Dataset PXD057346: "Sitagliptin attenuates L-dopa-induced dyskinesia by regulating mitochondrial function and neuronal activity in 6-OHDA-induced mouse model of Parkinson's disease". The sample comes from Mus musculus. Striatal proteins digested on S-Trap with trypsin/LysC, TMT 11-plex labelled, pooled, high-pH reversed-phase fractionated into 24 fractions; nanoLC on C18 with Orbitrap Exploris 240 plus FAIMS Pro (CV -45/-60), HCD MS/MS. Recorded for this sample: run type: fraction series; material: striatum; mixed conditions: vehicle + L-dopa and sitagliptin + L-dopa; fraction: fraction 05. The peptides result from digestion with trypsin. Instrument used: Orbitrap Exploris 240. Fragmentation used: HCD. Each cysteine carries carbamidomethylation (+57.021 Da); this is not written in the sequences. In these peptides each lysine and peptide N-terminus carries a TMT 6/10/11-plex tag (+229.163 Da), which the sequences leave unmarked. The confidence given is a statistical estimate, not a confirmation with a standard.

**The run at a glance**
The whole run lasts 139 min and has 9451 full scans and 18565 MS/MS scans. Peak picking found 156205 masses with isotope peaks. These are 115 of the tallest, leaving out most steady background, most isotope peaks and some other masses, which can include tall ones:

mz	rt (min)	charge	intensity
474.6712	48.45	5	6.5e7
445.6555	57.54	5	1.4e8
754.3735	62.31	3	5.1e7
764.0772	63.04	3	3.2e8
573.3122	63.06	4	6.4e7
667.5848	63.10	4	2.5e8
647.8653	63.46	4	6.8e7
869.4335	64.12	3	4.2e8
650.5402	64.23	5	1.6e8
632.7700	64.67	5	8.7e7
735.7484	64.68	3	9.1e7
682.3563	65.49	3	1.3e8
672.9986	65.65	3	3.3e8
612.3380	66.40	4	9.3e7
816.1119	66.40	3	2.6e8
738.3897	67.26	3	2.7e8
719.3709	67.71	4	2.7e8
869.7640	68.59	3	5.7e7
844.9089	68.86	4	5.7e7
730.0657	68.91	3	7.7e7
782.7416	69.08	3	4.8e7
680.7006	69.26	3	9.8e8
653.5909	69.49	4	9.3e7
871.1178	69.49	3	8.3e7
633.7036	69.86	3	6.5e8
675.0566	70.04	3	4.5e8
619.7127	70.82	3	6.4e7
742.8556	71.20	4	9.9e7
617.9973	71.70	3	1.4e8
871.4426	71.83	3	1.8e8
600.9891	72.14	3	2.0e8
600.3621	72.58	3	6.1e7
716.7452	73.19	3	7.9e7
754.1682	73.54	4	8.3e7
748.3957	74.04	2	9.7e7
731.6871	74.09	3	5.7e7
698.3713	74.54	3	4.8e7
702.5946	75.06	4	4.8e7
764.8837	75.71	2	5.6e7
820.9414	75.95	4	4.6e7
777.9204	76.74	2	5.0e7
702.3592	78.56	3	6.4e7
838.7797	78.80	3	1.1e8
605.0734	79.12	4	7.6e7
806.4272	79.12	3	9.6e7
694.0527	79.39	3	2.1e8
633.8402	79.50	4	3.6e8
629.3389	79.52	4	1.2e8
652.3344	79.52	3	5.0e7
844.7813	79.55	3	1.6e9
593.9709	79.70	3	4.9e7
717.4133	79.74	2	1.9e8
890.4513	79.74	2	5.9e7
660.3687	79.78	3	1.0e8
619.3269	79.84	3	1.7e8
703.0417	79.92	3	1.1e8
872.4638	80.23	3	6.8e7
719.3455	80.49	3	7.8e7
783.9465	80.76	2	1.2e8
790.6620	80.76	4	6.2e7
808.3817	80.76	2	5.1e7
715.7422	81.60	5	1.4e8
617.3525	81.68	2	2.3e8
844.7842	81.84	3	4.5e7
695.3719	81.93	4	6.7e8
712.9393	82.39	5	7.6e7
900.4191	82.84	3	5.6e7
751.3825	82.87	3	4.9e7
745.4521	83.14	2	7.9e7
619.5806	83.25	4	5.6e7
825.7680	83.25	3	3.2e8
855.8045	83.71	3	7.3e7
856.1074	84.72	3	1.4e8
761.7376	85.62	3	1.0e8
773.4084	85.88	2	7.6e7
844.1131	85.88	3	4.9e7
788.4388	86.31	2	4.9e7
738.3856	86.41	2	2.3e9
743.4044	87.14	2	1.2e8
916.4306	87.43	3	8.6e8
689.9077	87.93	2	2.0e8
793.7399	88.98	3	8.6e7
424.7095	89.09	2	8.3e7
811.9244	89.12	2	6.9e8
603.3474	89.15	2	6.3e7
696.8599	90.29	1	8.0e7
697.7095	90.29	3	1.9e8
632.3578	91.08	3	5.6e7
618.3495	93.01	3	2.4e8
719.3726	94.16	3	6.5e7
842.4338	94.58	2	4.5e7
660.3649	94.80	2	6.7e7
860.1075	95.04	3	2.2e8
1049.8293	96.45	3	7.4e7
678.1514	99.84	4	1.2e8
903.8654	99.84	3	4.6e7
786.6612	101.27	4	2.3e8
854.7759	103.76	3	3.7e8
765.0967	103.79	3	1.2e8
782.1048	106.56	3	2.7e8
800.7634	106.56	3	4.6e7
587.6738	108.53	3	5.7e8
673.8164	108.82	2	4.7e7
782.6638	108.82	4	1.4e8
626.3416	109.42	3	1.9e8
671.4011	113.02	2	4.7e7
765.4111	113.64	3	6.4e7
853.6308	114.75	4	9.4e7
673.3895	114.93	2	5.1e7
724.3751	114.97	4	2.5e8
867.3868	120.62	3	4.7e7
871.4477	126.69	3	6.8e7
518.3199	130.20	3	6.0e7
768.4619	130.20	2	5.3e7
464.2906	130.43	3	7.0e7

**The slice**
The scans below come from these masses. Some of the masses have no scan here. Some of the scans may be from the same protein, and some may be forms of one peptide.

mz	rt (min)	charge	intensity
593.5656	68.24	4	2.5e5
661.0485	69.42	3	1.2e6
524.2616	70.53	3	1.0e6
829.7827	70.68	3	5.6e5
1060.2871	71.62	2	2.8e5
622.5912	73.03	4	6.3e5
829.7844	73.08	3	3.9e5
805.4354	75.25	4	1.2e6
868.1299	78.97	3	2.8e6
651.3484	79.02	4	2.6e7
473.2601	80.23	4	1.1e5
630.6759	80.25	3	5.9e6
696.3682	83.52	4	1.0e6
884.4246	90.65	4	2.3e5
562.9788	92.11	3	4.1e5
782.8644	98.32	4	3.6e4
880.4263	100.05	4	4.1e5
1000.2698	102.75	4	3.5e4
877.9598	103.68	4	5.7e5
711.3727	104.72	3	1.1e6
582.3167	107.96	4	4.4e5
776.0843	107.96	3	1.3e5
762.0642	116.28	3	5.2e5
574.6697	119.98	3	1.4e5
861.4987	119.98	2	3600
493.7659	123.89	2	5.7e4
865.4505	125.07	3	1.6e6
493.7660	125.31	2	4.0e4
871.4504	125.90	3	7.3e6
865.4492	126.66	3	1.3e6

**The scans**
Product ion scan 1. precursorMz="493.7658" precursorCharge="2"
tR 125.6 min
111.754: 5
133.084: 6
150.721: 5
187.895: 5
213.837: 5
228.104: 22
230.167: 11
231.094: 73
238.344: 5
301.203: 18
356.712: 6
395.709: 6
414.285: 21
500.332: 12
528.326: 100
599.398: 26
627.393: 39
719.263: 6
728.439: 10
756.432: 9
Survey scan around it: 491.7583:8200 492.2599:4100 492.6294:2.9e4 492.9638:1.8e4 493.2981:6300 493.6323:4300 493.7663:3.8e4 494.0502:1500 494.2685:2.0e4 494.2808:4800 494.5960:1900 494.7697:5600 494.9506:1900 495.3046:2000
Matches:
- ALNVEPD (confident, 98%)
Source protein: Peroxiredoxin-5, mitochondrial (Prdx5, P99029)
Fragment matches:
231.09	y2
301.20	b1
414.29	b2
528.33	b3
627.39	b4
756.43	b5
500.33	a3
599.40	a4
728.44	a5
230.17	tag ion

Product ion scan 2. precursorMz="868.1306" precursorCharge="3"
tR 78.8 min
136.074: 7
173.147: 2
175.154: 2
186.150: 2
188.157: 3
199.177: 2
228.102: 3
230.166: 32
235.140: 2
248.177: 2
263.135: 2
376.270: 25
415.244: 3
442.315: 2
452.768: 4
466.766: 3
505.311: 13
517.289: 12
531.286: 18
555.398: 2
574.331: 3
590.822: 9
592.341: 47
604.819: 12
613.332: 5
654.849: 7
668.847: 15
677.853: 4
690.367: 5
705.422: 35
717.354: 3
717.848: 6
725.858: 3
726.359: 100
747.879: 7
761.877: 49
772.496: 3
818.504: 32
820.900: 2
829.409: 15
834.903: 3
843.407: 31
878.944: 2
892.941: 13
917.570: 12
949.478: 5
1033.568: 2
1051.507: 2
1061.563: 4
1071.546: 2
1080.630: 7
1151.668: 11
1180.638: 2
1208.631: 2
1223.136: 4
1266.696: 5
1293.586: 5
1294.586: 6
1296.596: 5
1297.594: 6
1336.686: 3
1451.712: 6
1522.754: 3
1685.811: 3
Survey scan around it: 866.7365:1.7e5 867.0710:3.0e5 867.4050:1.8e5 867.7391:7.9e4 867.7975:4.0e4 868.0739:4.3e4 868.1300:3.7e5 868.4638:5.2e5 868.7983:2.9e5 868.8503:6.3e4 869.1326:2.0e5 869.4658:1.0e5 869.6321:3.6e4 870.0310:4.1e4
Matches:
- GQKCEFQDAYVLLSEK (confident, 99%)
Source protein: 60 kDa heat shock protein, mitochondrial (Hspd1, P63038)
Fragment matches:
376.27	y1
505.31	y2
592.34	y3
705.42	y4
818.50	y5
917.57	y6
1080.63	y7
1151.67	y8
1266.70	y9
415.24	b2
772.50	b3
466.77	b4++
1061.56	b5
531.29	b5++
1208.63	b6
604.82	b6++
1336.69	b7
668.85	b7++
1451.71	b8
726.36	b8++
1522.75	b9
761.88	b9++
1685.81	b10
843.41	b10++
892.94	b11++
949.48	b12++
574.33	y3-H2O
717.35	b8-H2O++
717.85	b8-NH3++
834.90	b10-NH3++
1033.57	a5
1180.64	a6
235.14	int YV-CO
263.14	int YV
136.07	Imm-Y
230.17	tag ion

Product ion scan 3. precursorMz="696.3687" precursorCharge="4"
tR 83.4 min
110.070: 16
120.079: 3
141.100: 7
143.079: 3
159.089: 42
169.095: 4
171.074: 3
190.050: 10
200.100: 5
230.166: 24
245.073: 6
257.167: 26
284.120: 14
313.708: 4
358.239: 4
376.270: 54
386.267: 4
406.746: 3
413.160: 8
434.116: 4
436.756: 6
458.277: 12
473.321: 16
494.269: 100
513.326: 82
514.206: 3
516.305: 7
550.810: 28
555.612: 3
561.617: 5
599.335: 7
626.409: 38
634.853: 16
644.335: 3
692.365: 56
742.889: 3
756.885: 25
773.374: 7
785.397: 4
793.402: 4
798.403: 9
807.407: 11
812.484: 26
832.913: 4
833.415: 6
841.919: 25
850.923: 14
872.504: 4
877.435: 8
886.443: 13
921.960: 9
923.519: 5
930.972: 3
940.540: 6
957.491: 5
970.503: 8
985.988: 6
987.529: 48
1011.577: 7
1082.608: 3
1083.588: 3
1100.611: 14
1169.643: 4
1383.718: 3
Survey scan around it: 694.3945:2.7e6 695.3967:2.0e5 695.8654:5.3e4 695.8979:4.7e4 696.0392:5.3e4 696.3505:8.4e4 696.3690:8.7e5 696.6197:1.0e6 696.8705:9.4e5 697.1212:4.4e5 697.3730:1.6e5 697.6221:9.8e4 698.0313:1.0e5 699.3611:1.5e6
Matches:
- RFPLEDIPADETSAAQWLHK (confident, 99%)
Source protein: 1-acyl-sn-glycerol-3-phosphate acyltransferase gamma (Agpat3, Q9D517)
Fragment matches:
376.27	y1
513.33	y2
257.17	y2++
626.41	y3
313.71	y3++
812.48	y4
406.75	y4++
940.54	y5
1011.58	y6
1169.64	y8
793.40	y12++
561.62	y13+++
386.27	b1
872.50	b5
436.76	b5++
987.53	b6
494.27	b6++
1100.61	b7
550.81	b7++
599.34	b8++
634.85	b9++
1383.72	b10
692.37	b10++
756.89	b11++
807.41	b12++
850.92	b13++
886.44	b14++
921.96	b15++
985.99	b16++
923.52	y5-NH3
832.91	y13-H2O++
833.42	y13-NH3++
516.31	b2-NH3
970.50	b6-NH3
1082.61	b7-H2O
1083.59	b7-NH3
798.40	b12-H2O++
841.92	b13-H2O++
877.44	b14-H2O++
141.10	int PA-CO
143.08	int AA
169.10	int PA
200.10	int AQ
245.07	int ED
284.12	int PAD
413.16	int PADE
514.21	int PADET
110.07	Imm-H
120.08	Imm-F
159.09	Imm-W
230.17	tag ion

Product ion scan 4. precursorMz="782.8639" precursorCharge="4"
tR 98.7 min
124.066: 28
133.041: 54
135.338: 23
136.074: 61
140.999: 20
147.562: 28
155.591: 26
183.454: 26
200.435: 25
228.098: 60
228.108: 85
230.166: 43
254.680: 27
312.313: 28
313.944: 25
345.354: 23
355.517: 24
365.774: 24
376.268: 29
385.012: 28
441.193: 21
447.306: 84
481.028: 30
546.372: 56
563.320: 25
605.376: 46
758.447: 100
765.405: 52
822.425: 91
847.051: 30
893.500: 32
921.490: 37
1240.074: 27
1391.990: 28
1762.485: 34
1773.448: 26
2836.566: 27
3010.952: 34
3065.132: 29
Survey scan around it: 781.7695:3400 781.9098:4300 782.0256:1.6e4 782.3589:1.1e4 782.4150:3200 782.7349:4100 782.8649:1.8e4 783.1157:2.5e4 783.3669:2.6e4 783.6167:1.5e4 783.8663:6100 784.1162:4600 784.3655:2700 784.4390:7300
Matches:
- VLYCGVCSLPTEYCEYM[Oxidation]PDVAK (probable, 90%)
Source protein: Density-regulated protein (Denr, Q9CQJ6)
Fragment matches:
376.27	y1
447.31	y2
546.37	y3
758.45	y5
605.38	b3
765.41	b4
822.43	b5
921.49	b6
893.50	a6
133.04	Imm-C(cam)
136.07	Imm-Y
230.17	tag ion

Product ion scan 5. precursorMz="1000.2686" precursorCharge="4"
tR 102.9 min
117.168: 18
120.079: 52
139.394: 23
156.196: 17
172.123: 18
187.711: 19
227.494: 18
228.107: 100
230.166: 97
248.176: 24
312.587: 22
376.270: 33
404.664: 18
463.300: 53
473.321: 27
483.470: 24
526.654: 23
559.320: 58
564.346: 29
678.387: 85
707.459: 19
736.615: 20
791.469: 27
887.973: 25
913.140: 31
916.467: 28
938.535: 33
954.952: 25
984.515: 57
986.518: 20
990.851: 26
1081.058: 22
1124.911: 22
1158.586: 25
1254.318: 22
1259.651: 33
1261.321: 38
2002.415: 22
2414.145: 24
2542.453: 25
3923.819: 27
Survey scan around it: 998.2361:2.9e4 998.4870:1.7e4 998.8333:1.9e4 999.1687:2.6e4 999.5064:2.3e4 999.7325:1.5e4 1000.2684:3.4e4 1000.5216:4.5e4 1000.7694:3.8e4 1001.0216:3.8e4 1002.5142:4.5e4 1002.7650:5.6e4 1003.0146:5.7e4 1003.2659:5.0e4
Matches:
- TLN[Deamidated]DELEIIEGM[Oxidation]KFDRGYISPYFINTSK (probable, 85%)
Source protein: 60 kDa heat shock protein, mitochondrial (Hspd1, P63038)
Fragment matches:
376.27	y1
463.30	y2
564.35	y3
678.39	y4
791.47	y5
938.54	y6
887.97	y13++
559.32	b3
916.47	b6
1158.59	b8
120.08	Imm-F
230.17	tag ion

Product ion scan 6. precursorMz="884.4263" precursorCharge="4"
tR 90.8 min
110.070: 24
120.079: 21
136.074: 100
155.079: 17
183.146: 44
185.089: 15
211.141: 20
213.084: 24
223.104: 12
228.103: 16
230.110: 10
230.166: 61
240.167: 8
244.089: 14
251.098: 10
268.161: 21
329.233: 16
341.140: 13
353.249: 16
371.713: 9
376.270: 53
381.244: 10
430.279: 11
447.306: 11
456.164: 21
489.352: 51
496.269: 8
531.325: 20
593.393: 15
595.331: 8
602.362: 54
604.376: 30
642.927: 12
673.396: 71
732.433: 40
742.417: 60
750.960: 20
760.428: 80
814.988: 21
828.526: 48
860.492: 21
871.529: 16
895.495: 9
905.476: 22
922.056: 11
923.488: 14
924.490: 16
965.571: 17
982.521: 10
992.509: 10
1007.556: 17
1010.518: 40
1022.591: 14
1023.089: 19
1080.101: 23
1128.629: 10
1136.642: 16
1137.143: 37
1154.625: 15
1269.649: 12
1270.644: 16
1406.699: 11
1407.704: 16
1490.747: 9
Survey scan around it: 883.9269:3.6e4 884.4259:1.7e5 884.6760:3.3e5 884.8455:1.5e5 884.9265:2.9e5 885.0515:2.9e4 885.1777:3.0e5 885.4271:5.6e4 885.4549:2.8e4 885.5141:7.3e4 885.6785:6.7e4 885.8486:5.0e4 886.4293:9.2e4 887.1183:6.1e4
Matches:
- VTTAASYSPDQDAGFLQM[Oxidation]HDFFQQDLK (confident, 99%)
Source protein: Voltage-dependent calcium channel gamma-4 subunit (Cacng4, Q9JJV4)
Fragment matches:
376.27	y1
489.35	y2
604.38	y3
732.43	y4
860.49	y5
1007.56	y6
1154.63	y7
1269.65	y8
1406.70	y9
329.23	b1
430.28	b2
531.33	b3
602.36	b4
673.40	b5
760.43	b6
923.49	b7
1010.52	b8
742.42	b6-H2O
905.48	b7-H2O
992.51	b8-H2O
895.50	a7
982.52	a8
185.09	int SP
213.08	int PD
223.10	int SY-CO
230.11	int AAS
244.09	int DQ
251.10	int SY
341.14	int PDQ
456.16	int PDQD
110.07	Imm-H
120.08	Imm-F
136.07	Imm-Y
230.17	tag ion
924.49	b7 isotope
1270.64	y8 isotope
1407.70	y9 isotope

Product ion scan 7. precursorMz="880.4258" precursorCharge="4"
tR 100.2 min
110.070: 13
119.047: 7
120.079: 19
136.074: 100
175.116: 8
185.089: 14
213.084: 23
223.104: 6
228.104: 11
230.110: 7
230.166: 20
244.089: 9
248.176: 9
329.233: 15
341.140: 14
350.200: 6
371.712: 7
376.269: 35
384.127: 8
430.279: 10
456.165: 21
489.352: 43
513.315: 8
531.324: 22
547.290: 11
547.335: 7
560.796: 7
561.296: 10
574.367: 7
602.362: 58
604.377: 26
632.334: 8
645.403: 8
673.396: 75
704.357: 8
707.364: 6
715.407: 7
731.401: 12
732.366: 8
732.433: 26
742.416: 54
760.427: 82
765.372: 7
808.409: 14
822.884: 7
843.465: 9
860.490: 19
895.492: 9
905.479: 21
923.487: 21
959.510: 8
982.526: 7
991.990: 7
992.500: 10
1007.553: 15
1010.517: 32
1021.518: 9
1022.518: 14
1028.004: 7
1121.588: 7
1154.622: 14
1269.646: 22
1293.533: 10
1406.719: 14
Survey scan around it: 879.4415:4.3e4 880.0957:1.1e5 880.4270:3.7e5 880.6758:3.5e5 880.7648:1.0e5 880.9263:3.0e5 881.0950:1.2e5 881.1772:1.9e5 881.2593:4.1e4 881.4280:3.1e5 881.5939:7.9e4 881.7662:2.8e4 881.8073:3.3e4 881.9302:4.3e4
Relative to scan 6, the neutral mass is about 16.00 Da lighter. Shared peaks include scan 6's y1, y2, y3, y4, y5, y6, y7 and y8.
Matches:
- VTTAASYSPDQDAGFLQMHDFFQQDLK (confident, 99%)
Source protein: Voltage-dependent calcium channel gamma-4 subunit (Cacng4, Q9JJV4)
Fragment matches:
376.27	y1
489.35	y2
604.38	y3
732.43	y4
860.49	y5
1007.55	y6
1154.62	y7
1269.65	y8
991.99	y14++
329.23	b1
430.28	b2
531.32	b3
602.36	b4
673.40	b5
760.43	b6
923.49	b7
1010.52	b8
715.41	y4-NH3
843.47	y5-NH3
513.32	b3-H2O
742.42	b6-H2O
905.48	b7-H2O
992.50	b8-H2O
574.37	a4
645.40	a5
895.49	a7
982.53	a8
185.09	int SP
213.08	int PD
230.11	int AAS
244.09	int DQ
341.14	int PDQ
384.13	int MHD
456.17	int PDQD
110.07	Imm-H
120.08	Imm-F
136.07	Imm-Y
230.17	tag ion

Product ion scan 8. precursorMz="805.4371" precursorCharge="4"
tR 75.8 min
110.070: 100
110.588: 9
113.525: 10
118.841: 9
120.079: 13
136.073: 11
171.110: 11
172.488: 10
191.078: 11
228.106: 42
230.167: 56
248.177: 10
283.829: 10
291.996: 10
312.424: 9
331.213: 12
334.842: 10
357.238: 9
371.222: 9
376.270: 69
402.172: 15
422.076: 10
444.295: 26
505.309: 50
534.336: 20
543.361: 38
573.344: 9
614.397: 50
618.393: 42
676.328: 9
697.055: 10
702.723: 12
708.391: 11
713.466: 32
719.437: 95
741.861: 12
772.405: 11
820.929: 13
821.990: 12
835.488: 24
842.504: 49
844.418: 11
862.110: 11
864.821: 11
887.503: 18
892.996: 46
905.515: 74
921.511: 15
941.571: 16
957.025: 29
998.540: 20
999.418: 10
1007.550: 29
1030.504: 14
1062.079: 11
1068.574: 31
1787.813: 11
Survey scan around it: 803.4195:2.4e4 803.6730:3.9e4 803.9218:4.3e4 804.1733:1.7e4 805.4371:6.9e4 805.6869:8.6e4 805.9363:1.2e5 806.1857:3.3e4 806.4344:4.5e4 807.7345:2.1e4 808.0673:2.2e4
Matches:
- TIVAVEVQDQKN[Deamidated]GATHYWTLEK (confident, 98%)
Source protein: Kinesin-like protein KIF1A (Kif1a, P33173)
Fragment matches:
376.27	y1
505.31	y2
618.39	y3
719.44	y4
905.52	y5
1068.57	y6
331.21	b1
444.30	b2
543.36	b3
614.40	b4
713.47	b5
842.50	b6
941.57	b7
835.49	b11++
893.00	b12++
921.51	b13++
957.03	b14++
1007.55	b15++
887.50	y5-H2O
998.54	b15-H2O++
171.11	int VA
402.17	int THY
110.07	Imm-H
136.07	Imm-Y
230.17	tag ion

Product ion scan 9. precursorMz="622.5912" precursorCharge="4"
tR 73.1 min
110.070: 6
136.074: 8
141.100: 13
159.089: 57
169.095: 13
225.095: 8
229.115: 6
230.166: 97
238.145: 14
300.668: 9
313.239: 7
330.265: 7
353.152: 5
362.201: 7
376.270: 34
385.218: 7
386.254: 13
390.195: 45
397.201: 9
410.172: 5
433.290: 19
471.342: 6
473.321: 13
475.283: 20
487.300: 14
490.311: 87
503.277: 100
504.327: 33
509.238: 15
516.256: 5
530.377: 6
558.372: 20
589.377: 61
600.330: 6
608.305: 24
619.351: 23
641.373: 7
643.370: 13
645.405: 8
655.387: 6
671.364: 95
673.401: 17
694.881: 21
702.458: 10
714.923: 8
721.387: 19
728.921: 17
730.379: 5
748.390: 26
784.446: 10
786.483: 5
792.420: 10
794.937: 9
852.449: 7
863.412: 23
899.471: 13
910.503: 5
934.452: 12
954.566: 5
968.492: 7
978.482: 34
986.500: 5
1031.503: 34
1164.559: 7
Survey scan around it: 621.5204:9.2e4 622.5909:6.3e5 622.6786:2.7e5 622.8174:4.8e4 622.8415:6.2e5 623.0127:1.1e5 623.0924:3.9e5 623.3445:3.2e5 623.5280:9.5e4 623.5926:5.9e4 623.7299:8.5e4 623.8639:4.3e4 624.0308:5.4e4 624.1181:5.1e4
Matches:
- CIPALDSLKPAN[Deamidated]EDQK (confident, 99%)
Source protein: 60 kDa heat shock protein, mitochondrial (Hspd1, P63038)
Fragment matches:
376.27	y1
504.33	y2
619.35	y3
748.39	y4
863.41	y5
934.45	y6
1031.50	y7
516.26	y7++
694.88	y8++
794.94	y10++
852.45	y11++
390.20	b1
503.28	b2
600.33	b3
671.36	b4
784.45	b5
899.47	b6
986.50	b7
728.92	b9++
487.30	y2-NH3
730.38	y4-H2O
968.49	b7-H2O
362.20	a1
475.28	a2
643.37	a4
141.10	int PA-CO
169.10	int PA
229.12	int LD
397.20	int PALD
471.34	int LK
558.37	int SLK
641.37	int KPAN[Deamidated]
673.40	int DSLK
230.17	tag ion

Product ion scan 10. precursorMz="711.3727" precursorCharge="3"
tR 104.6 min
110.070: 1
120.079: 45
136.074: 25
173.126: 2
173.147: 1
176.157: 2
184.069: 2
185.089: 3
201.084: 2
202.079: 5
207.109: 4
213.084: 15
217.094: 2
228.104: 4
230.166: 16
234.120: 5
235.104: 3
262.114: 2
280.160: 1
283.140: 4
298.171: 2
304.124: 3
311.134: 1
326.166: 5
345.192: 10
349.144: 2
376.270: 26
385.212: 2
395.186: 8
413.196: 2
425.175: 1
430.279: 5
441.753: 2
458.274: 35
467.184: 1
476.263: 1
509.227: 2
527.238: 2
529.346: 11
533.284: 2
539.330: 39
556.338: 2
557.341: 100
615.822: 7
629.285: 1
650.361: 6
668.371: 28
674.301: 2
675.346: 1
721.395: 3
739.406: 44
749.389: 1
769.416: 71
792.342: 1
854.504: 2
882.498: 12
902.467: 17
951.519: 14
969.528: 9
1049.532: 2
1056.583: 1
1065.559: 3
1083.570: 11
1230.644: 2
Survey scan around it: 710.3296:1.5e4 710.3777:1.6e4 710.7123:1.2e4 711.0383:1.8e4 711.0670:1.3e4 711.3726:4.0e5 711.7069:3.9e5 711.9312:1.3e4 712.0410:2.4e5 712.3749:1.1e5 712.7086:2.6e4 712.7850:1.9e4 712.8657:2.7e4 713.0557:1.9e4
Matches:
- DLVPDLSNFYAQ[Deamidated]YK (confident, 99%)
Source protein: Succinate dehydrogenase [ubiquinone] iron-sulfur subunit, mitochondrial (Sdhb, Q9CQA3)
Fragment matches:
376.27	y1
539.33	y2
668.37	y3
739.41	y4
902.47	y5
1049.53	y6
345.19	b1
458.27	b2
557.34	b3
769.42	b5
882.50	b6
969.53	b7
1083.57	b8
1230.64	b9
650.36	y3-H2O
721.40	y4-H2O
951.52	b7-H2O
1065.56	b8-H2O
430.28	a2
529.35	a3
854.50	a6
184.07	int SN-H2O
185.09	int PD-CO
201.08	int AQ[Deamidated]
202.08	int SN
207.11	int YA-CO
213.08	int PD
234.12	int NF-CO
235.10	int YA
262.11	int NF
283.14	int FY-CO
311.13	int FY
326.17	int PDL
349.14	int SNF
413.20	int PDLS
425.18	int NFY
527.24	int PDLSN
674.30	int PDLSNF
120.08	Imm-F
136.07	Imm-Y
230.17	tag ion

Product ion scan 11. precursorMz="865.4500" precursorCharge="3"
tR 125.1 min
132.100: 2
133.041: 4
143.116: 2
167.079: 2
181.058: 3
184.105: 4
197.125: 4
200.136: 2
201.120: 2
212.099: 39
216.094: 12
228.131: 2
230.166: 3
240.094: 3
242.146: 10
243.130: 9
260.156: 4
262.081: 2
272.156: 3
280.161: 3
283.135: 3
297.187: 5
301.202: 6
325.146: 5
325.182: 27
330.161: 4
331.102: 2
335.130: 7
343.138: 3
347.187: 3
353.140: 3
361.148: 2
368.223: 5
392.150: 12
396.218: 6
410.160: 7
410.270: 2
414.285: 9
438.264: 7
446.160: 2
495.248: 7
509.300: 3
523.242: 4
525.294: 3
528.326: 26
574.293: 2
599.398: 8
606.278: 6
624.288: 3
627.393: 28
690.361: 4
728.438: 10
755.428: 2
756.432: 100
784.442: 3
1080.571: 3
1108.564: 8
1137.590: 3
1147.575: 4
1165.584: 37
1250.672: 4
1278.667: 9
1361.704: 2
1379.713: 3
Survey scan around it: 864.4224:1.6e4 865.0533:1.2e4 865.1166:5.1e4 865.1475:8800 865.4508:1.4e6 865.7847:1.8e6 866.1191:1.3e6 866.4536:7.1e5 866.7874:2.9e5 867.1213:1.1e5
Against scan 1, this peptide measures about 1607.81 Da heavier. Shared peaks include scan 1's b1, b2, b3, b4 and b5.
Matches:
- ALNVEPDGT[Dehydrated]GLTCSLAPNILSQL (possible, 55%)
- ALNVEPD[Dehydrated]GTGLTCSLAPNILSQL (unlikely, 30%)
The peaks do not settle the modification site.
Source protein: Peroxiredoxin-5, mitochondrial (Prdx5, P99029)
Fragment matches for the first candidate:
132.10	y1
260.16	y2
347.19	y3
784.44	y7
301.20	b1
414.29	b2
528.33	b3
627.39	b4
756.43	b5
1108.56	b9
1165.58	b10
1278.67	b11
1379.71	b12
242.15	y2-H2O
243.13	y2-NH3
330.16	y3-NH3
1147.58	b10-H2O
1361.70	b12-H2O
599.40	a4
728.44	a5
1080.57	a9
1137.59	a10
1250.67	a11
184.11	int PN-CO
200.14	int LN-CO
201.12	int SL
212.10	int PN
216.09	int SQ
228.13	int LN
262.08	int TC
272.16	int GLT
283.14	int APN
325.18	int PNI
343.14	int CSL-H2O
353.14	int PDGT[Dehydrated]
361.15	int CSL
396.22	int LAPN
410.16	int PDGT[Dehydrated]G
438.26	int PNIL
523.24	int PDGT[Dehydrated]GL
525.29	int PNILS
133.04	Imm-C(cam)
230.17	tag ion

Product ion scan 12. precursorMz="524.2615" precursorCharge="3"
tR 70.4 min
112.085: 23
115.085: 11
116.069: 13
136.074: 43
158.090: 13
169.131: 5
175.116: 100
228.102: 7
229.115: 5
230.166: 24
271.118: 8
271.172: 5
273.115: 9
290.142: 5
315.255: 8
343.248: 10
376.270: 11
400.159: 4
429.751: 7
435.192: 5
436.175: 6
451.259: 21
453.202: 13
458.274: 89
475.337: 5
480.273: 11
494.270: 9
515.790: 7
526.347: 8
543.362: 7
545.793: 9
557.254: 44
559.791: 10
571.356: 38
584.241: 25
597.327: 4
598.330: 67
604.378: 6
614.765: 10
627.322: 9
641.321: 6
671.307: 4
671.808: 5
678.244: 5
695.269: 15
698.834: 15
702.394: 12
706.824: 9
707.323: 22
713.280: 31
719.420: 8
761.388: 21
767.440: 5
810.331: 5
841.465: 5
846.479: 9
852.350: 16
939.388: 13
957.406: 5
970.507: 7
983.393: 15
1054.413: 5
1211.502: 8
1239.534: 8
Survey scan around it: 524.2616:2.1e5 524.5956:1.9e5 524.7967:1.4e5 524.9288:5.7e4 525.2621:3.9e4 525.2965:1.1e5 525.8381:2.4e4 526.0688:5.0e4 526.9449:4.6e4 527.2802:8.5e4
Matches:
- LDLMREMYDR (confident, 99%)
Source protein: Kinesin-like protein KIF1A (Kif1a, P33173) (or a close relative)
Fragment matches:
175.12	y1
290.14	y2
453.20	y3
584.24	y4
713.28	y5
435.19	y6++
557.25	y8++
614.77	y9++
343.25	b1
458.27	b2
571.36	b3
702.39	b4
429.75	b5++
494.27	b6++
559.79	b7++
641.32	b8++
698.83	b9++
158.09	y1-NH3
273.12	y2-NH3
436.18	y3-NH3
695.27	y5-H2O
852.35	y6-NH3
983.39	y7-NH3
1211.50	y9-NH3
841.47	b5-NH3
970.51	b6-NH3
315.26	a1
543.36	a3
229.12	int DL
112.09	Imm-R-NH3
136.07	Imm-Y
230.17	tag ion

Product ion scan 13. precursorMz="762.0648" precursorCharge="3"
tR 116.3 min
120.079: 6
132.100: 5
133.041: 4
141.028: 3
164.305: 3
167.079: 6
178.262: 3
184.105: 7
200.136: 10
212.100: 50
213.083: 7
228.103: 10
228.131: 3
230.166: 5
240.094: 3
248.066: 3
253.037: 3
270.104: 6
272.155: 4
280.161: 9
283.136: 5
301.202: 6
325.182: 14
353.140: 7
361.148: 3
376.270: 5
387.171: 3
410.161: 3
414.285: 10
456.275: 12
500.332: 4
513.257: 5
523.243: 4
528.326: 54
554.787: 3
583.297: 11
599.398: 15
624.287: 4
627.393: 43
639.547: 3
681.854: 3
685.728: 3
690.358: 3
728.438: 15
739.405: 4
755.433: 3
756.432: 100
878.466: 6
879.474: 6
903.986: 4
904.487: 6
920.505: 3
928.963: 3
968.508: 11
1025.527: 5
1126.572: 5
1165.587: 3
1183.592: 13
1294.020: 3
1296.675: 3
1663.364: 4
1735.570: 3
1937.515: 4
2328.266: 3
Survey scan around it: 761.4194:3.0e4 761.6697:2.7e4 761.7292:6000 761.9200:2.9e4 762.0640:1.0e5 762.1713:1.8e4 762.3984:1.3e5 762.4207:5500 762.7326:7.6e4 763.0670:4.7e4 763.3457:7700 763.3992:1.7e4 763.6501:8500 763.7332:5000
Compared with scan 1, the neutral mass is about 1297.66 Da heavier. The peaks in common include that scan's b1, b2, b3, b4 and b5.
Matches:
- ALNVEPDGTGLTCSLAPNIL (confident, 99%)
Source protein: Peroxiredoxin-5, mitochondrial (Prdx5, P99029)
Fragment matches:
132.10	y1
456.28	y4
301.20	b1
414.29	b2
528.33	b3
627.39	b4
756.43	b5
968.51	b7
1025.53	b8
1126.57	b9
1183.59	b10
1296.68	b11
739.41	b5-NH3
1165.59	b10-H2O
500.33	a3
599.40	a4
728.44	a5
184.11	int PN-CO
200.14	int LN-CO
212.10	int PN
213.08	int PD
228.13	int LN
248.07	int CS
270.10	int PDG
272.16	int TGL
283.14	int APN
325.18	int PNI
361.15	int CSL
133.04	Imm-C(cam)
230.17	tag ion

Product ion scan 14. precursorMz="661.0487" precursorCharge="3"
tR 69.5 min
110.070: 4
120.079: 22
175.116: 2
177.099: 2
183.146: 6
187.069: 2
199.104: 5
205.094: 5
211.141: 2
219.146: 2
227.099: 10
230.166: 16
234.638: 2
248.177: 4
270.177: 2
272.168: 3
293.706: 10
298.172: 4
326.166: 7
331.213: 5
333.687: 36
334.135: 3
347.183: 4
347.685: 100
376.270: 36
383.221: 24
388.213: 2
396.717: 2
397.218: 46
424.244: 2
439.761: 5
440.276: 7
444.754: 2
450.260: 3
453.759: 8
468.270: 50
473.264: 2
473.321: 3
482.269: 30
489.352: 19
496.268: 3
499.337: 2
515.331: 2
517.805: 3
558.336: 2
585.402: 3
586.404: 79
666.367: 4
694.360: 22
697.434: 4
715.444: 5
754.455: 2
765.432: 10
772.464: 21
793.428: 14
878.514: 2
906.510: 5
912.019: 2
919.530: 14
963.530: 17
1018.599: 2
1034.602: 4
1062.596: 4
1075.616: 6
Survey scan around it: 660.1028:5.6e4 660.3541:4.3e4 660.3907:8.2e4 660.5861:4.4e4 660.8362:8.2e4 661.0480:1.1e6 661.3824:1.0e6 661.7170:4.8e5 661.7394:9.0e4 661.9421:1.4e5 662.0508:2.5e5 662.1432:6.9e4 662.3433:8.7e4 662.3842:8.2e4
Matches:
- THPEVIGVFGEPLK (confident, 99%)
Source protein: Mitochondrial import inner membrane translocase subunit Tim21 (Timm21, Q8CCM6)
Fragment matches:
376.27	y1
489.35	y2
586.40	y3
293.71	y3++
715.44	y4
772.46	y5
919.53	y6
1018.60	y7
1075.62	y8
331.21	b1
468.27	b2
234.64	b2++
694.36	b4
347.69	b4++
793.43	b5
397.22	b5++
906.51	b6
453.76	b6++
963.53	b7
482.27	b7++
1062.60	b8
697.43	y4-H2O
754.46	y5-H2O
450.26	b2-H2O
388.21	b5-H2O++
444.75	b6-H2O++
473.26	b7-H2O++
440.28	a2
666.37	a4
765.43	a5
878.51	a6
1034.60	a8
177.10	int FG-CO
183.15	int PL-CO
187.07	int GE
199.10	int PE-CO
205.09	int FG
211.14	int PL
227.10	int PE
270.18	int VIG
326.17	int PEV
334.14	int FGE
496.27	int PEVIG
110.07	Imm-H
120.08	Imm-F
230.17	tag ion

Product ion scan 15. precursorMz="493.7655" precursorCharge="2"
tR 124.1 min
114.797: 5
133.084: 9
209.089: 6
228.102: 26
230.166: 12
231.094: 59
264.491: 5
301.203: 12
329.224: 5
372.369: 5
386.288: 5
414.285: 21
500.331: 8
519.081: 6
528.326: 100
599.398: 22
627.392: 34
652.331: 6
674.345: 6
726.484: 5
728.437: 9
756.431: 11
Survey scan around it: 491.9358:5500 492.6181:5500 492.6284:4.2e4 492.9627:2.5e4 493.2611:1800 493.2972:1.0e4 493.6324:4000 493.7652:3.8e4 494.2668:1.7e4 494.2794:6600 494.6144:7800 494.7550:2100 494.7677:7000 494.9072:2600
Same precursor as scan 1, but 2 min earlier. Recurring here: scan 1's b1, b2, b3, b4, b5 and y2.
Matches:
- ALNVEPD (probable, 95%)
Source protein: Peroxiredoxin-5, mitochondrial (Prdx5, P99029)
Fragment matches:
231.09	y2
301.20	b1
414.29	b2
528.33	b3
627.39	b4
756.43	b5
386.29	a2
500.33	a3
599.40	a4
728.44	a5
230.17	tag ion

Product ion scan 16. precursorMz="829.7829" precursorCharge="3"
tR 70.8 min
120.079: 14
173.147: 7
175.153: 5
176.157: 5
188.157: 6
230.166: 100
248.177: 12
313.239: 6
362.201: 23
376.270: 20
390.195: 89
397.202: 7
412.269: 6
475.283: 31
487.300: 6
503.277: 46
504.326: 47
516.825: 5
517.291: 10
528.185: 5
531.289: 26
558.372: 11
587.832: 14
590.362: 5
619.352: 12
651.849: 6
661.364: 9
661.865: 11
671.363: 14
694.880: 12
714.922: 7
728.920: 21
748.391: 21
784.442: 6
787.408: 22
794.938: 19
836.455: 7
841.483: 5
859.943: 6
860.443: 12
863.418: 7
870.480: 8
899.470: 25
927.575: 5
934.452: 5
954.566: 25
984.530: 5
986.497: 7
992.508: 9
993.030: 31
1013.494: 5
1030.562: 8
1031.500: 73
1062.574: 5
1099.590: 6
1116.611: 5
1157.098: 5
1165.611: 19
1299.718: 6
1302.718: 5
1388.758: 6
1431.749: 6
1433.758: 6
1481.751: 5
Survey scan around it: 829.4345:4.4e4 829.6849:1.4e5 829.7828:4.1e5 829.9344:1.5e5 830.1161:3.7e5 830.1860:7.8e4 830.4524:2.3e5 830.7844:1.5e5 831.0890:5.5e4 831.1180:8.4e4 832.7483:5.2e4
The same neutral mass as scan 9, in a different charge state, but 2 min earlier. Recurring here: scan 9's y2, y3, y4, y5, y6, y7, y8++ and y10++.
Matches:
- CIPALDSLKPAN[Deamidated]EDQK (confident, 99%)
Source protein: 60 kDa heat shock protein, mitochondrial (Hspd1, P63038)
Fragment matches:
376.27	y1
504.33	y2
619.35	y3
748.39	y4
863.42	y5
934.45	y6
1031.50	y7
1388.76	y8
694.88	y8++
794.94	y10++
993.03	y14++
390.20	b1
503.28	b2
671.36	b4
784.44	b5
899.47	b6
986.50	b7
1099.59	b8
728.92	b9++
870.48	b12++
992.51	b14++
487.30	y2-NH3
1013.49	y7-H2O
984.53	y14-NH3++
362.20	a1
475.28	a2
397.20	int PALD
528.19	int PAN[Deamidated]ED
558.37	int SLK
230.17	tag ion

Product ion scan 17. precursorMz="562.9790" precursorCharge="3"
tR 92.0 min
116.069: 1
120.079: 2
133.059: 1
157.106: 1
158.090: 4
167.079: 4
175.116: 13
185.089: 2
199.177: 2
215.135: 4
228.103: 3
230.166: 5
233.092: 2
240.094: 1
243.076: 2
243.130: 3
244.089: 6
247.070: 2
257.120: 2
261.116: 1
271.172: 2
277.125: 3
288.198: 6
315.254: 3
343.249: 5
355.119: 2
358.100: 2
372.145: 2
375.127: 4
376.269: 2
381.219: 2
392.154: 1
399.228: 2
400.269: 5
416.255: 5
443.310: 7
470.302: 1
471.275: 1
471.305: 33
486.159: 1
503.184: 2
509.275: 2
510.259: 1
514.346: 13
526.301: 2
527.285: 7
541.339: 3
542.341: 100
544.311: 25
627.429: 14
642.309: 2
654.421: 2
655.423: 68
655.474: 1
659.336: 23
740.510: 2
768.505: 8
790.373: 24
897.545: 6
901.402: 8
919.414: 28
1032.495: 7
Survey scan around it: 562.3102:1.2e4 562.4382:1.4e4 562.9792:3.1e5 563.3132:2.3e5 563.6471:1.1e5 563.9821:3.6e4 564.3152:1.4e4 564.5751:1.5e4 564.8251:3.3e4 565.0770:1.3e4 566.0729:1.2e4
Matches:
- LGAALIEMDQQLR (confident, 99%)
Source protein: Diacylglycerol kinase delta (Dgkd, E9PUQ8)
Fragment matches:
175.12	y1
288.20	y2
416.26	y3
544.31	y4
659.34	y5
790.37	y6
919.41	y7
1032.50	y8
343.25	b1
400.27	b2
471.31	b3
542.34	b4
655.42	b5
768.51	b6
897.55	b7
157.11	y1-H2O
158.09	y1-NH3
271.17	y2-NH3
399.23	y3-NH3
526.30	y4-H2O
527.29	y4-NH3
642.31	y5-NH3
901.40	y7-H2O
315.25	a1
443.31	a3
514.35	a4
627.43	a5
740.51	a6
215.14	int IE-CO
243.13	int IE
244.09	int DQ
247.07	int MD
257.12	int QQ
372.15	int DQQ
375.13	int MDQ
503.18	int MDQQ
230.17	tag ion

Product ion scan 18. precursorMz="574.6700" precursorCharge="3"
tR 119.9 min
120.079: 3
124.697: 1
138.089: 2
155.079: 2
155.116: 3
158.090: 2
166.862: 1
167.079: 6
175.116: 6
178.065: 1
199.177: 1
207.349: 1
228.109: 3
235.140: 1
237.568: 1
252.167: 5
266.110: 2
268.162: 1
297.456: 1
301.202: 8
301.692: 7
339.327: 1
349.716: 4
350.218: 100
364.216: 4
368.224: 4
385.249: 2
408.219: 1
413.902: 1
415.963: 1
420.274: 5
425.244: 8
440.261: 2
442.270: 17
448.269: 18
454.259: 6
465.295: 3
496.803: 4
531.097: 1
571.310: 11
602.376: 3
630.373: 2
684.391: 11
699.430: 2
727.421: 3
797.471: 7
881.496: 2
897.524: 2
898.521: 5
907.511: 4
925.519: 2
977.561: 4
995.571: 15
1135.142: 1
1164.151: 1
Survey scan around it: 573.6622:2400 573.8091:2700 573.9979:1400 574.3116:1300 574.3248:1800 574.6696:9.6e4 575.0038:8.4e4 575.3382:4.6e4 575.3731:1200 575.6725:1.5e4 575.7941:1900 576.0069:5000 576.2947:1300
Matches:
- AFLS[Dehydrated]PPTLLEGPLR (probable, 85%)
Source protein: Melanoma inhibitory activity protein 2 (Mia2, Q91ZV0)
Fragment matches:
175.12	y1
385.25	y3
442.27	y4
571.31	y5
684.39	y6
797.47	y7
898.52	y8
995.57	y9
301.20	b1
448.27	b2
630.37	b4
727.42	b5
925.52	b7
158.09	y1-NH3
368.22	y3-NH3
425.24	y4-NH3
881.50	y8-NH3
977.56	y9-H2O
907.51	b7-H2O
420.27	a2
602.38	a4
699.43	a5
897.52	a7
155.08	int GP
167.08	int S[Dehydrated]P
268.16	int GPL
120.08	Imm-F

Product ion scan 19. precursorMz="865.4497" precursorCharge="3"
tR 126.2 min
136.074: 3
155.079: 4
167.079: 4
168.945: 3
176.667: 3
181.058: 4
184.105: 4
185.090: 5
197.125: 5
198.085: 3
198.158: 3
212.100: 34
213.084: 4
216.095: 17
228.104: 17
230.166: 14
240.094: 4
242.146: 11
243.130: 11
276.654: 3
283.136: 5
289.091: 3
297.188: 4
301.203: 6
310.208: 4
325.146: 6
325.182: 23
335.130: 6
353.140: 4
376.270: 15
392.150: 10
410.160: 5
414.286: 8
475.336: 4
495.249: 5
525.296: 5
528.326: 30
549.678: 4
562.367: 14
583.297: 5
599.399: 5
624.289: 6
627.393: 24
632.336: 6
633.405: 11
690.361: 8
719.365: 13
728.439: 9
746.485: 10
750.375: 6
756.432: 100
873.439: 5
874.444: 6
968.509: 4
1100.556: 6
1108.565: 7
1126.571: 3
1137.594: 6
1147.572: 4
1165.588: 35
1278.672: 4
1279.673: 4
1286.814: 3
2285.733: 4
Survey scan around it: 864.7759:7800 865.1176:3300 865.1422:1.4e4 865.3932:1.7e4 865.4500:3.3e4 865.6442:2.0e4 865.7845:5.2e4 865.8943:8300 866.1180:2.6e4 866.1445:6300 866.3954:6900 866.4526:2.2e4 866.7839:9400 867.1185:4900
Matches:
- ALNVEPDGT[Dehydrated]GLTCSLAPNILSQL (unlikely, 35%)
Source protein: Peroxiredoxin-5, mitochondrial (Prdx5, P99029), if the peptide is right
Fragment matches:
301.20	b1
414.29	b2
528.33	b3
627.39	b4
756.43	b5
968.51	b7
1108.57	b9
1165.59	b10
1278.67	b11
242.15	y2-H2O
243.13	y2-NH3
1147.57	b10-H2O
599.40	a4
728.44	a5
1137.59	a10
198.09	int GT[Dehydrated]G
283.14	int APN
325.18	int PNI
353.14	int PDGT[Dehydrated]
410.16	int PDGT[Dehydrated]G
525.30	int PNILS
230.17	tag ion
1279.67	b11 isotope

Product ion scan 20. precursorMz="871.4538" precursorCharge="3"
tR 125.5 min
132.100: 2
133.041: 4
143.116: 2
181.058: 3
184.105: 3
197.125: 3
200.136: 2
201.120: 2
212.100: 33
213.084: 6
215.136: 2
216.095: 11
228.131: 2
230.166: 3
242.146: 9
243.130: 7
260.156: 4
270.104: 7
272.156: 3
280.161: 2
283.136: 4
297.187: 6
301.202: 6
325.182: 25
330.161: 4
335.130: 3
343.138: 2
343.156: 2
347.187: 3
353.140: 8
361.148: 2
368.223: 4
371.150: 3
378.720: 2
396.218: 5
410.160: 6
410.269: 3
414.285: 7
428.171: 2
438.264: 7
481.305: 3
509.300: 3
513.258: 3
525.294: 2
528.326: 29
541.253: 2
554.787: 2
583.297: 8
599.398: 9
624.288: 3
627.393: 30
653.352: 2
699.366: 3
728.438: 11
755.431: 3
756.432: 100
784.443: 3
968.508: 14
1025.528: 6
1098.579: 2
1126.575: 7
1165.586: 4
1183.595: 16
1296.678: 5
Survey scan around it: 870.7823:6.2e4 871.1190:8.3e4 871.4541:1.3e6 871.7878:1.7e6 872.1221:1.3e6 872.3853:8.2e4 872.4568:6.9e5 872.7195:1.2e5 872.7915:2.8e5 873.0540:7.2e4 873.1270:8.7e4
Against scan 13, the neutral mass is about 328.17 Da heavier. Shared peaks include scan 13's b4, b5, b7, b8, b9, b10, b11 and y1. Moved by the same mass: scan 13's y4 to 784.44 (y7 here).
Matches:
- ALNVEPDGTGLTCSLAPNILSQL (confident, 99%)
Source protein: Peroxiredoxin-5, mitochondrial (Prdx5, P99029)
Fragment matches:
132.10	y1
260.16	y2
347.19	y3
784.44	y7
301.20	b1
414.29	b2
528.33	b3
627.39	b4
756.43	b5
968.51	b7
1025.53	b8
1126.58	b9
1183.60	b10
1296.68	b11
242.15	y2-H2O
243.13	y2-NH3
330.16	y3-NH3
1165.59	b10-H2O
599.40	a4
728.44	a5
1098.58	a9
184.11	int PN-CO
197.13	int LT-H2O
200.14	int LN-CO
201.12	int SL
212.10	int PN
213.08	int PD
215.14	int LT
216.10	int SQ
228.13	int LN
270.10	int PDG
272.16	int TGL
283.14	int APN
325.18	int PNI
343.14	int CSL-H2O
343.16	int NVE
361.15	int CSL
371.15	int PDGT
396.22	int LAPN
428.17	int PDGTG
438.26	int PNIL
525.29	int PNILS
541.25	int PDGTGL
653.35	int PNILSQ
133.04	Imm-C(cam)
230.17	tag ion

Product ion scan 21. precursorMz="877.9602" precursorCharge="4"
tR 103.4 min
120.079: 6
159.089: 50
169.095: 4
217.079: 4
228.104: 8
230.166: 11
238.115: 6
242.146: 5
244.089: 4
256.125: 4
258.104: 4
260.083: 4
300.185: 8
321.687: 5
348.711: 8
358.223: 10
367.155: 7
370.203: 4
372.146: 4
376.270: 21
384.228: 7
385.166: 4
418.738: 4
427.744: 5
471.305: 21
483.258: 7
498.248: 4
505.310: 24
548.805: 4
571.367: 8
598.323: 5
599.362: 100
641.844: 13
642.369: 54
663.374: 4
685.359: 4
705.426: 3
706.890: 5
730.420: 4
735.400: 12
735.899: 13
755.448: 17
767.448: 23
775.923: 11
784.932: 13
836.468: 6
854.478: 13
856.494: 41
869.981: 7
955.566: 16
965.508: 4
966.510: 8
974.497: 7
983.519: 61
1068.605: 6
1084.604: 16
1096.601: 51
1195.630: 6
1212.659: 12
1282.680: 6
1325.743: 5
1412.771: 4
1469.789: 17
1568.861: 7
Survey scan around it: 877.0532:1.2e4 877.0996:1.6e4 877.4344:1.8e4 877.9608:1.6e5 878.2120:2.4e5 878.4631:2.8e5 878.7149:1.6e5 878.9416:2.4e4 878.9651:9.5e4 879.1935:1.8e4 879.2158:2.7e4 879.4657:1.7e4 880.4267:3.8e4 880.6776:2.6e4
Matches:
- QLQPASELWSSDGAAGLVGSLQEVTIHEK (confident, 99%)
Source protein: Anaphase-promoting complex subunit 1 (Anapc1, P53995)
Fragment matches:
376.27	y1
505.31	y2
642.37	y3
321.69	y3++
755.45	y4
856.49	y5
955.57	y6
1084.60	y7
1212.66	y8
1325.74	y9
663.37	y9++
1412.77	y10
706.89	y10++
1469.79	y11
735.40	y11++
1568.86	y12
784.93	y12++
869.98	y14++
358.22	b1
471.31	b2
599.36	b3
767.45	b5
854.48	b6
983.52	b7
1096.60	b8
1282.68	b9
1195.63	y8-NH3
598.32	y8-NH3++
775.92	y12-H2O++
836.47	b6-H2O
965.51	b7-H2O
571.37	a3
1068.61	a8
169.10	int PA
217.08	int SE
238.12	int PAS-H2O
242.15	int LQ
244.09	int DGA
256.13	int PAS
258.10	int QE
260.08	int SDG
385.17	int PASE
498.25	int PASEL
159.09	Imm-W
230.17	tag ion
735.90	y11++ isotope

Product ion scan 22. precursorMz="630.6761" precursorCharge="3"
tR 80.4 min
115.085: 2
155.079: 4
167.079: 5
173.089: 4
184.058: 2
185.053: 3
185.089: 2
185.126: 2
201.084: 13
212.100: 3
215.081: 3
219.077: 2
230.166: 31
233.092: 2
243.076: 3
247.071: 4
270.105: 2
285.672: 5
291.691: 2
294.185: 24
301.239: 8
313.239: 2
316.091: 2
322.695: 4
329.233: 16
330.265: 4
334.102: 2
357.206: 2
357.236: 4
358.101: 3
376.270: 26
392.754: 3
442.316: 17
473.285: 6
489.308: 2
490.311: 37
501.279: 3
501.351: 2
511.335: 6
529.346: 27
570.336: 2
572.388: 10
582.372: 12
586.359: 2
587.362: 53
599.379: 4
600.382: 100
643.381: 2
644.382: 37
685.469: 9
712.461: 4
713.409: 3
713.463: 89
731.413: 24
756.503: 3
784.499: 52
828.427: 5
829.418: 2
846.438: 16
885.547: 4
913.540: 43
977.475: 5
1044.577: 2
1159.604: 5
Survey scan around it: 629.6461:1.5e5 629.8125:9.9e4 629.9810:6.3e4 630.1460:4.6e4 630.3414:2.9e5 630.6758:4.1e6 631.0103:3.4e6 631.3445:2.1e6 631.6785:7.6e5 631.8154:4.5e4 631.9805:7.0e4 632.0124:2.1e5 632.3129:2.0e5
Matches:
- VISALAEMDSGPNK (confident, 99%)
Source protein: Kinesin-like protein KIF1A (Kif1a, P33173)
Fragment matches:
376.27	y1
490.31	y2
587.36	y3
294.19	y3++
644.38	y4
322.70	y4++
731.41	y5
846.44	y6
977.48	y7
329.23	b1
442.32	b2
529.35	b3
600.38	b4
713.46	b5
784.50	b6
913.54	b7
1044.58	b8
1159.60	b9
473.29	y2-NH3
570.34	y3-NH3
285.67	y3-NH3++
713.41	y5-H2O
357.21	y5-H2O++
828.43	y6-H2O
829.42	y6-NH3
511.34	b3-H2O
582.37	b4-H2O
301.24	a1
501.35	a3
572.39	a4
685.47	a5
756.50	a6
885.55	a7
155.08	int GP
173.09	int AE-CO
185.13	int AL
201.08	int AE
212.10	int PN
219.08	int MD-CO
247.07	int MD
316.09	int MDS-H2O
334.10	int MDS
230.17	tag ion

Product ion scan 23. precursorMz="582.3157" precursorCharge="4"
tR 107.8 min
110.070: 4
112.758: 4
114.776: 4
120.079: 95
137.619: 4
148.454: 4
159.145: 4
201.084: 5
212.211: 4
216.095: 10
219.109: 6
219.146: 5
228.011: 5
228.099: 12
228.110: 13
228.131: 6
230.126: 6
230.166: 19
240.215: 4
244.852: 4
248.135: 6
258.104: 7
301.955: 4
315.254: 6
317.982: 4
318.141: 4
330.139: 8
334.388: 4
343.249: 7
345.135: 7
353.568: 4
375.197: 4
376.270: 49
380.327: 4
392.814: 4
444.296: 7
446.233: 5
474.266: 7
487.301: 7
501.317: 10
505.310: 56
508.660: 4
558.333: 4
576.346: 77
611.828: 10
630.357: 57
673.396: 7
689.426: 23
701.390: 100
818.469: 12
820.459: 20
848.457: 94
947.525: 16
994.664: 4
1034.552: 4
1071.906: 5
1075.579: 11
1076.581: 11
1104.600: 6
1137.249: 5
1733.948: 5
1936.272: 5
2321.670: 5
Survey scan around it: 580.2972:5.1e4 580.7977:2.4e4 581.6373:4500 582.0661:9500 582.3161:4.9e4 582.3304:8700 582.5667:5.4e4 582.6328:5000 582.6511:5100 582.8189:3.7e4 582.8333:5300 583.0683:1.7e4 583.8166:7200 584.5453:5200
Matches:
- ITGEAFVQFASQELAEK (confident, 99%)
Source protein: Heterogeneous nuclear ribonucleoprotein F (Hnrnpf, Q9Z2X1)
Fragment matches:
376.27	y1
505.31	y2
576.35	y3
689.43	y4
818.47	y5
1104.60	y8
343.25	b1
444.30	b2
501.32	b3
630.36	b4
701.39	b5
848.46	b6
947.53	b7
1075.58	b8
487.30	y2-H2O
558.33	y3-H2O
315.25	a1
673.40	a5
820.46	a6
201.08	int EA
216.10	int SQ
219.11	int AF
228.13	int VQ
258.10	int QE
345.14	int SQE
375.20	int FVQ
446.23	int AFVQ
120.08	Imm-F
230.17	tag ion
1076.58	b8 isotope

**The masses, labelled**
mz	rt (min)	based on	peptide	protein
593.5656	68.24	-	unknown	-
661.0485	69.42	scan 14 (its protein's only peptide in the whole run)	THPEVIGVFGEPLK	Timm21 (rests on one peptide)
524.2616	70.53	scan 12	LDLMREMYDR	Kif1a (or a close relative)
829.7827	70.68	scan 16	CIPALDSLKPAN[Deamidated]EDQK	Hspd1
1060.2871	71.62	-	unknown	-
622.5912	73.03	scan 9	CIPALDSLKPAN[Deamidated]EDQK	Hspd1
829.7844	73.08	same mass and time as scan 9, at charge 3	CIPALDSLKPAN[Deamidated]EDQK	Hspd1
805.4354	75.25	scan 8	TIVAVEVQDQKN[Deamidated]GATHYWTLEK	Kif1a
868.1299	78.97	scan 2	GQKCEFQDAYVLLSEK	Hspd1
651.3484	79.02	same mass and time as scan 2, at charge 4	GQKCEFQDAYVLLSEK	Hspd1
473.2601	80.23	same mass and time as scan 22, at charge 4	VISALAEMDSGPNK	Kif1a
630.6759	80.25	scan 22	VISALAEMDSGPNK	Kif1a
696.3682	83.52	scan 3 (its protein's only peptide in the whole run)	RFPLEDIPADETSAAQWLHK	Agpat3 (rests on one peptide)
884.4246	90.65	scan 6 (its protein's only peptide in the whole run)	VTTAASYSPDQDAGFLQM[Oxidation]HDFFQQDLK	Cacng4 (rests on one peptide)
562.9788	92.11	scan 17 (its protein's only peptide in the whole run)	LGAALIEMDQQLR	Dgkd (rests on one peptide)
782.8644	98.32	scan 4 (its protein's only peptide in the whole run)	VLYCGVCSLPTEYCEYM[Oxidation]PDVAK	Denr (rests on one peptide)
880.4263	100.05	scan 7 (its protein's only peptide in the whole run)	VTTAASYSPDQDAGFLQMHDFFQQDLK	Cacng4 (rests on one peptide)
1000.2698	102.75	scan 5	TLN[Deamidated]DELEIIEGM[Oxidation]KFDRGYISPYFINTSK	Hspd1
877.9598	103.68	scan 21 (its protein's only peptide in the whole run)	QLQPASELWSSDGAAGLVGSLQEVTIHEK	Anapc1 (rests on one peptide)
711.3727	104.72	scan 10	DLVPDLSNFYAQ[Deamidated]YK	Sdhb
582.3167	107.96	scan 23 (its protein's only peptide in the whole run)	ITGEAFVQFASQELAEK	Hnrnpf (rests on one peptide)
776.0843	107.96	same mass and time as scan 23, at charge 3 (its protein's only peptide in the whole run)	ITGEAFVQFASQELAEK	Hnrnpf (rests on one peptide)
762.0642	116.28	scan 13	ALNVEPDGTGLTCSLAPNIL	Prdx5
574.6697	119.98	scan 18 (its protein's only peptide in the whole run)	AFLS[Dehydrated]PPTLLEGPLR	Mia2 (rests on one peptide)
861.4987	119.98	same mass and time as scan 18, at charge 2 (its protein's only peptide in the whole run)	AFLS[Dehydrated]PPTLLEGPLR	Mia2 (rests on one peptide)
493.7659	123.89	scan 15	ALNVEPD	Prdx5
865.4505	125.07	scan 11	ALNVEPDGT[Dehydrated]GLTCSLAPNILSQL (site uncertain)	Prdx5
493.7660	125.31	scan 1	ALNVEPD	Prdx5
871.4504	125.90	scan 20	ALNVEPDGTGLTCSLAPNILSQL	Prdx5
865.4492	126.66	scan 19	ALNVEPDGT[Dehydrated]GLTCSLAPNILSQL (only a guess)	Prdx5, if the peptide is right

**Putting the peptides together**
- Scans 1, 11, 13, 15 and 20: 3 peptides of Peroxiredoxin-5, mitochondrial (Prdx5, P99029). These scans cover residues 188-210 of its 210 residues. Scan 19 may belong here too.
- Scans 2, 5, 9 and 16: 3 peptides of 60 kDa heat shock protein, mitochondrial (Hspd1, P63038). These scans cover residues 206-249 and 447-462 of its 573 residues.
- Scans 8, 12 and 22: 3 peptides of Kinesin-like protein KIF1A (Kif1a, P33173). These scans cover residues 281-294, 783-804 and 809-818 of its 1695 residues. 1 of the peptides could also come from a close relative.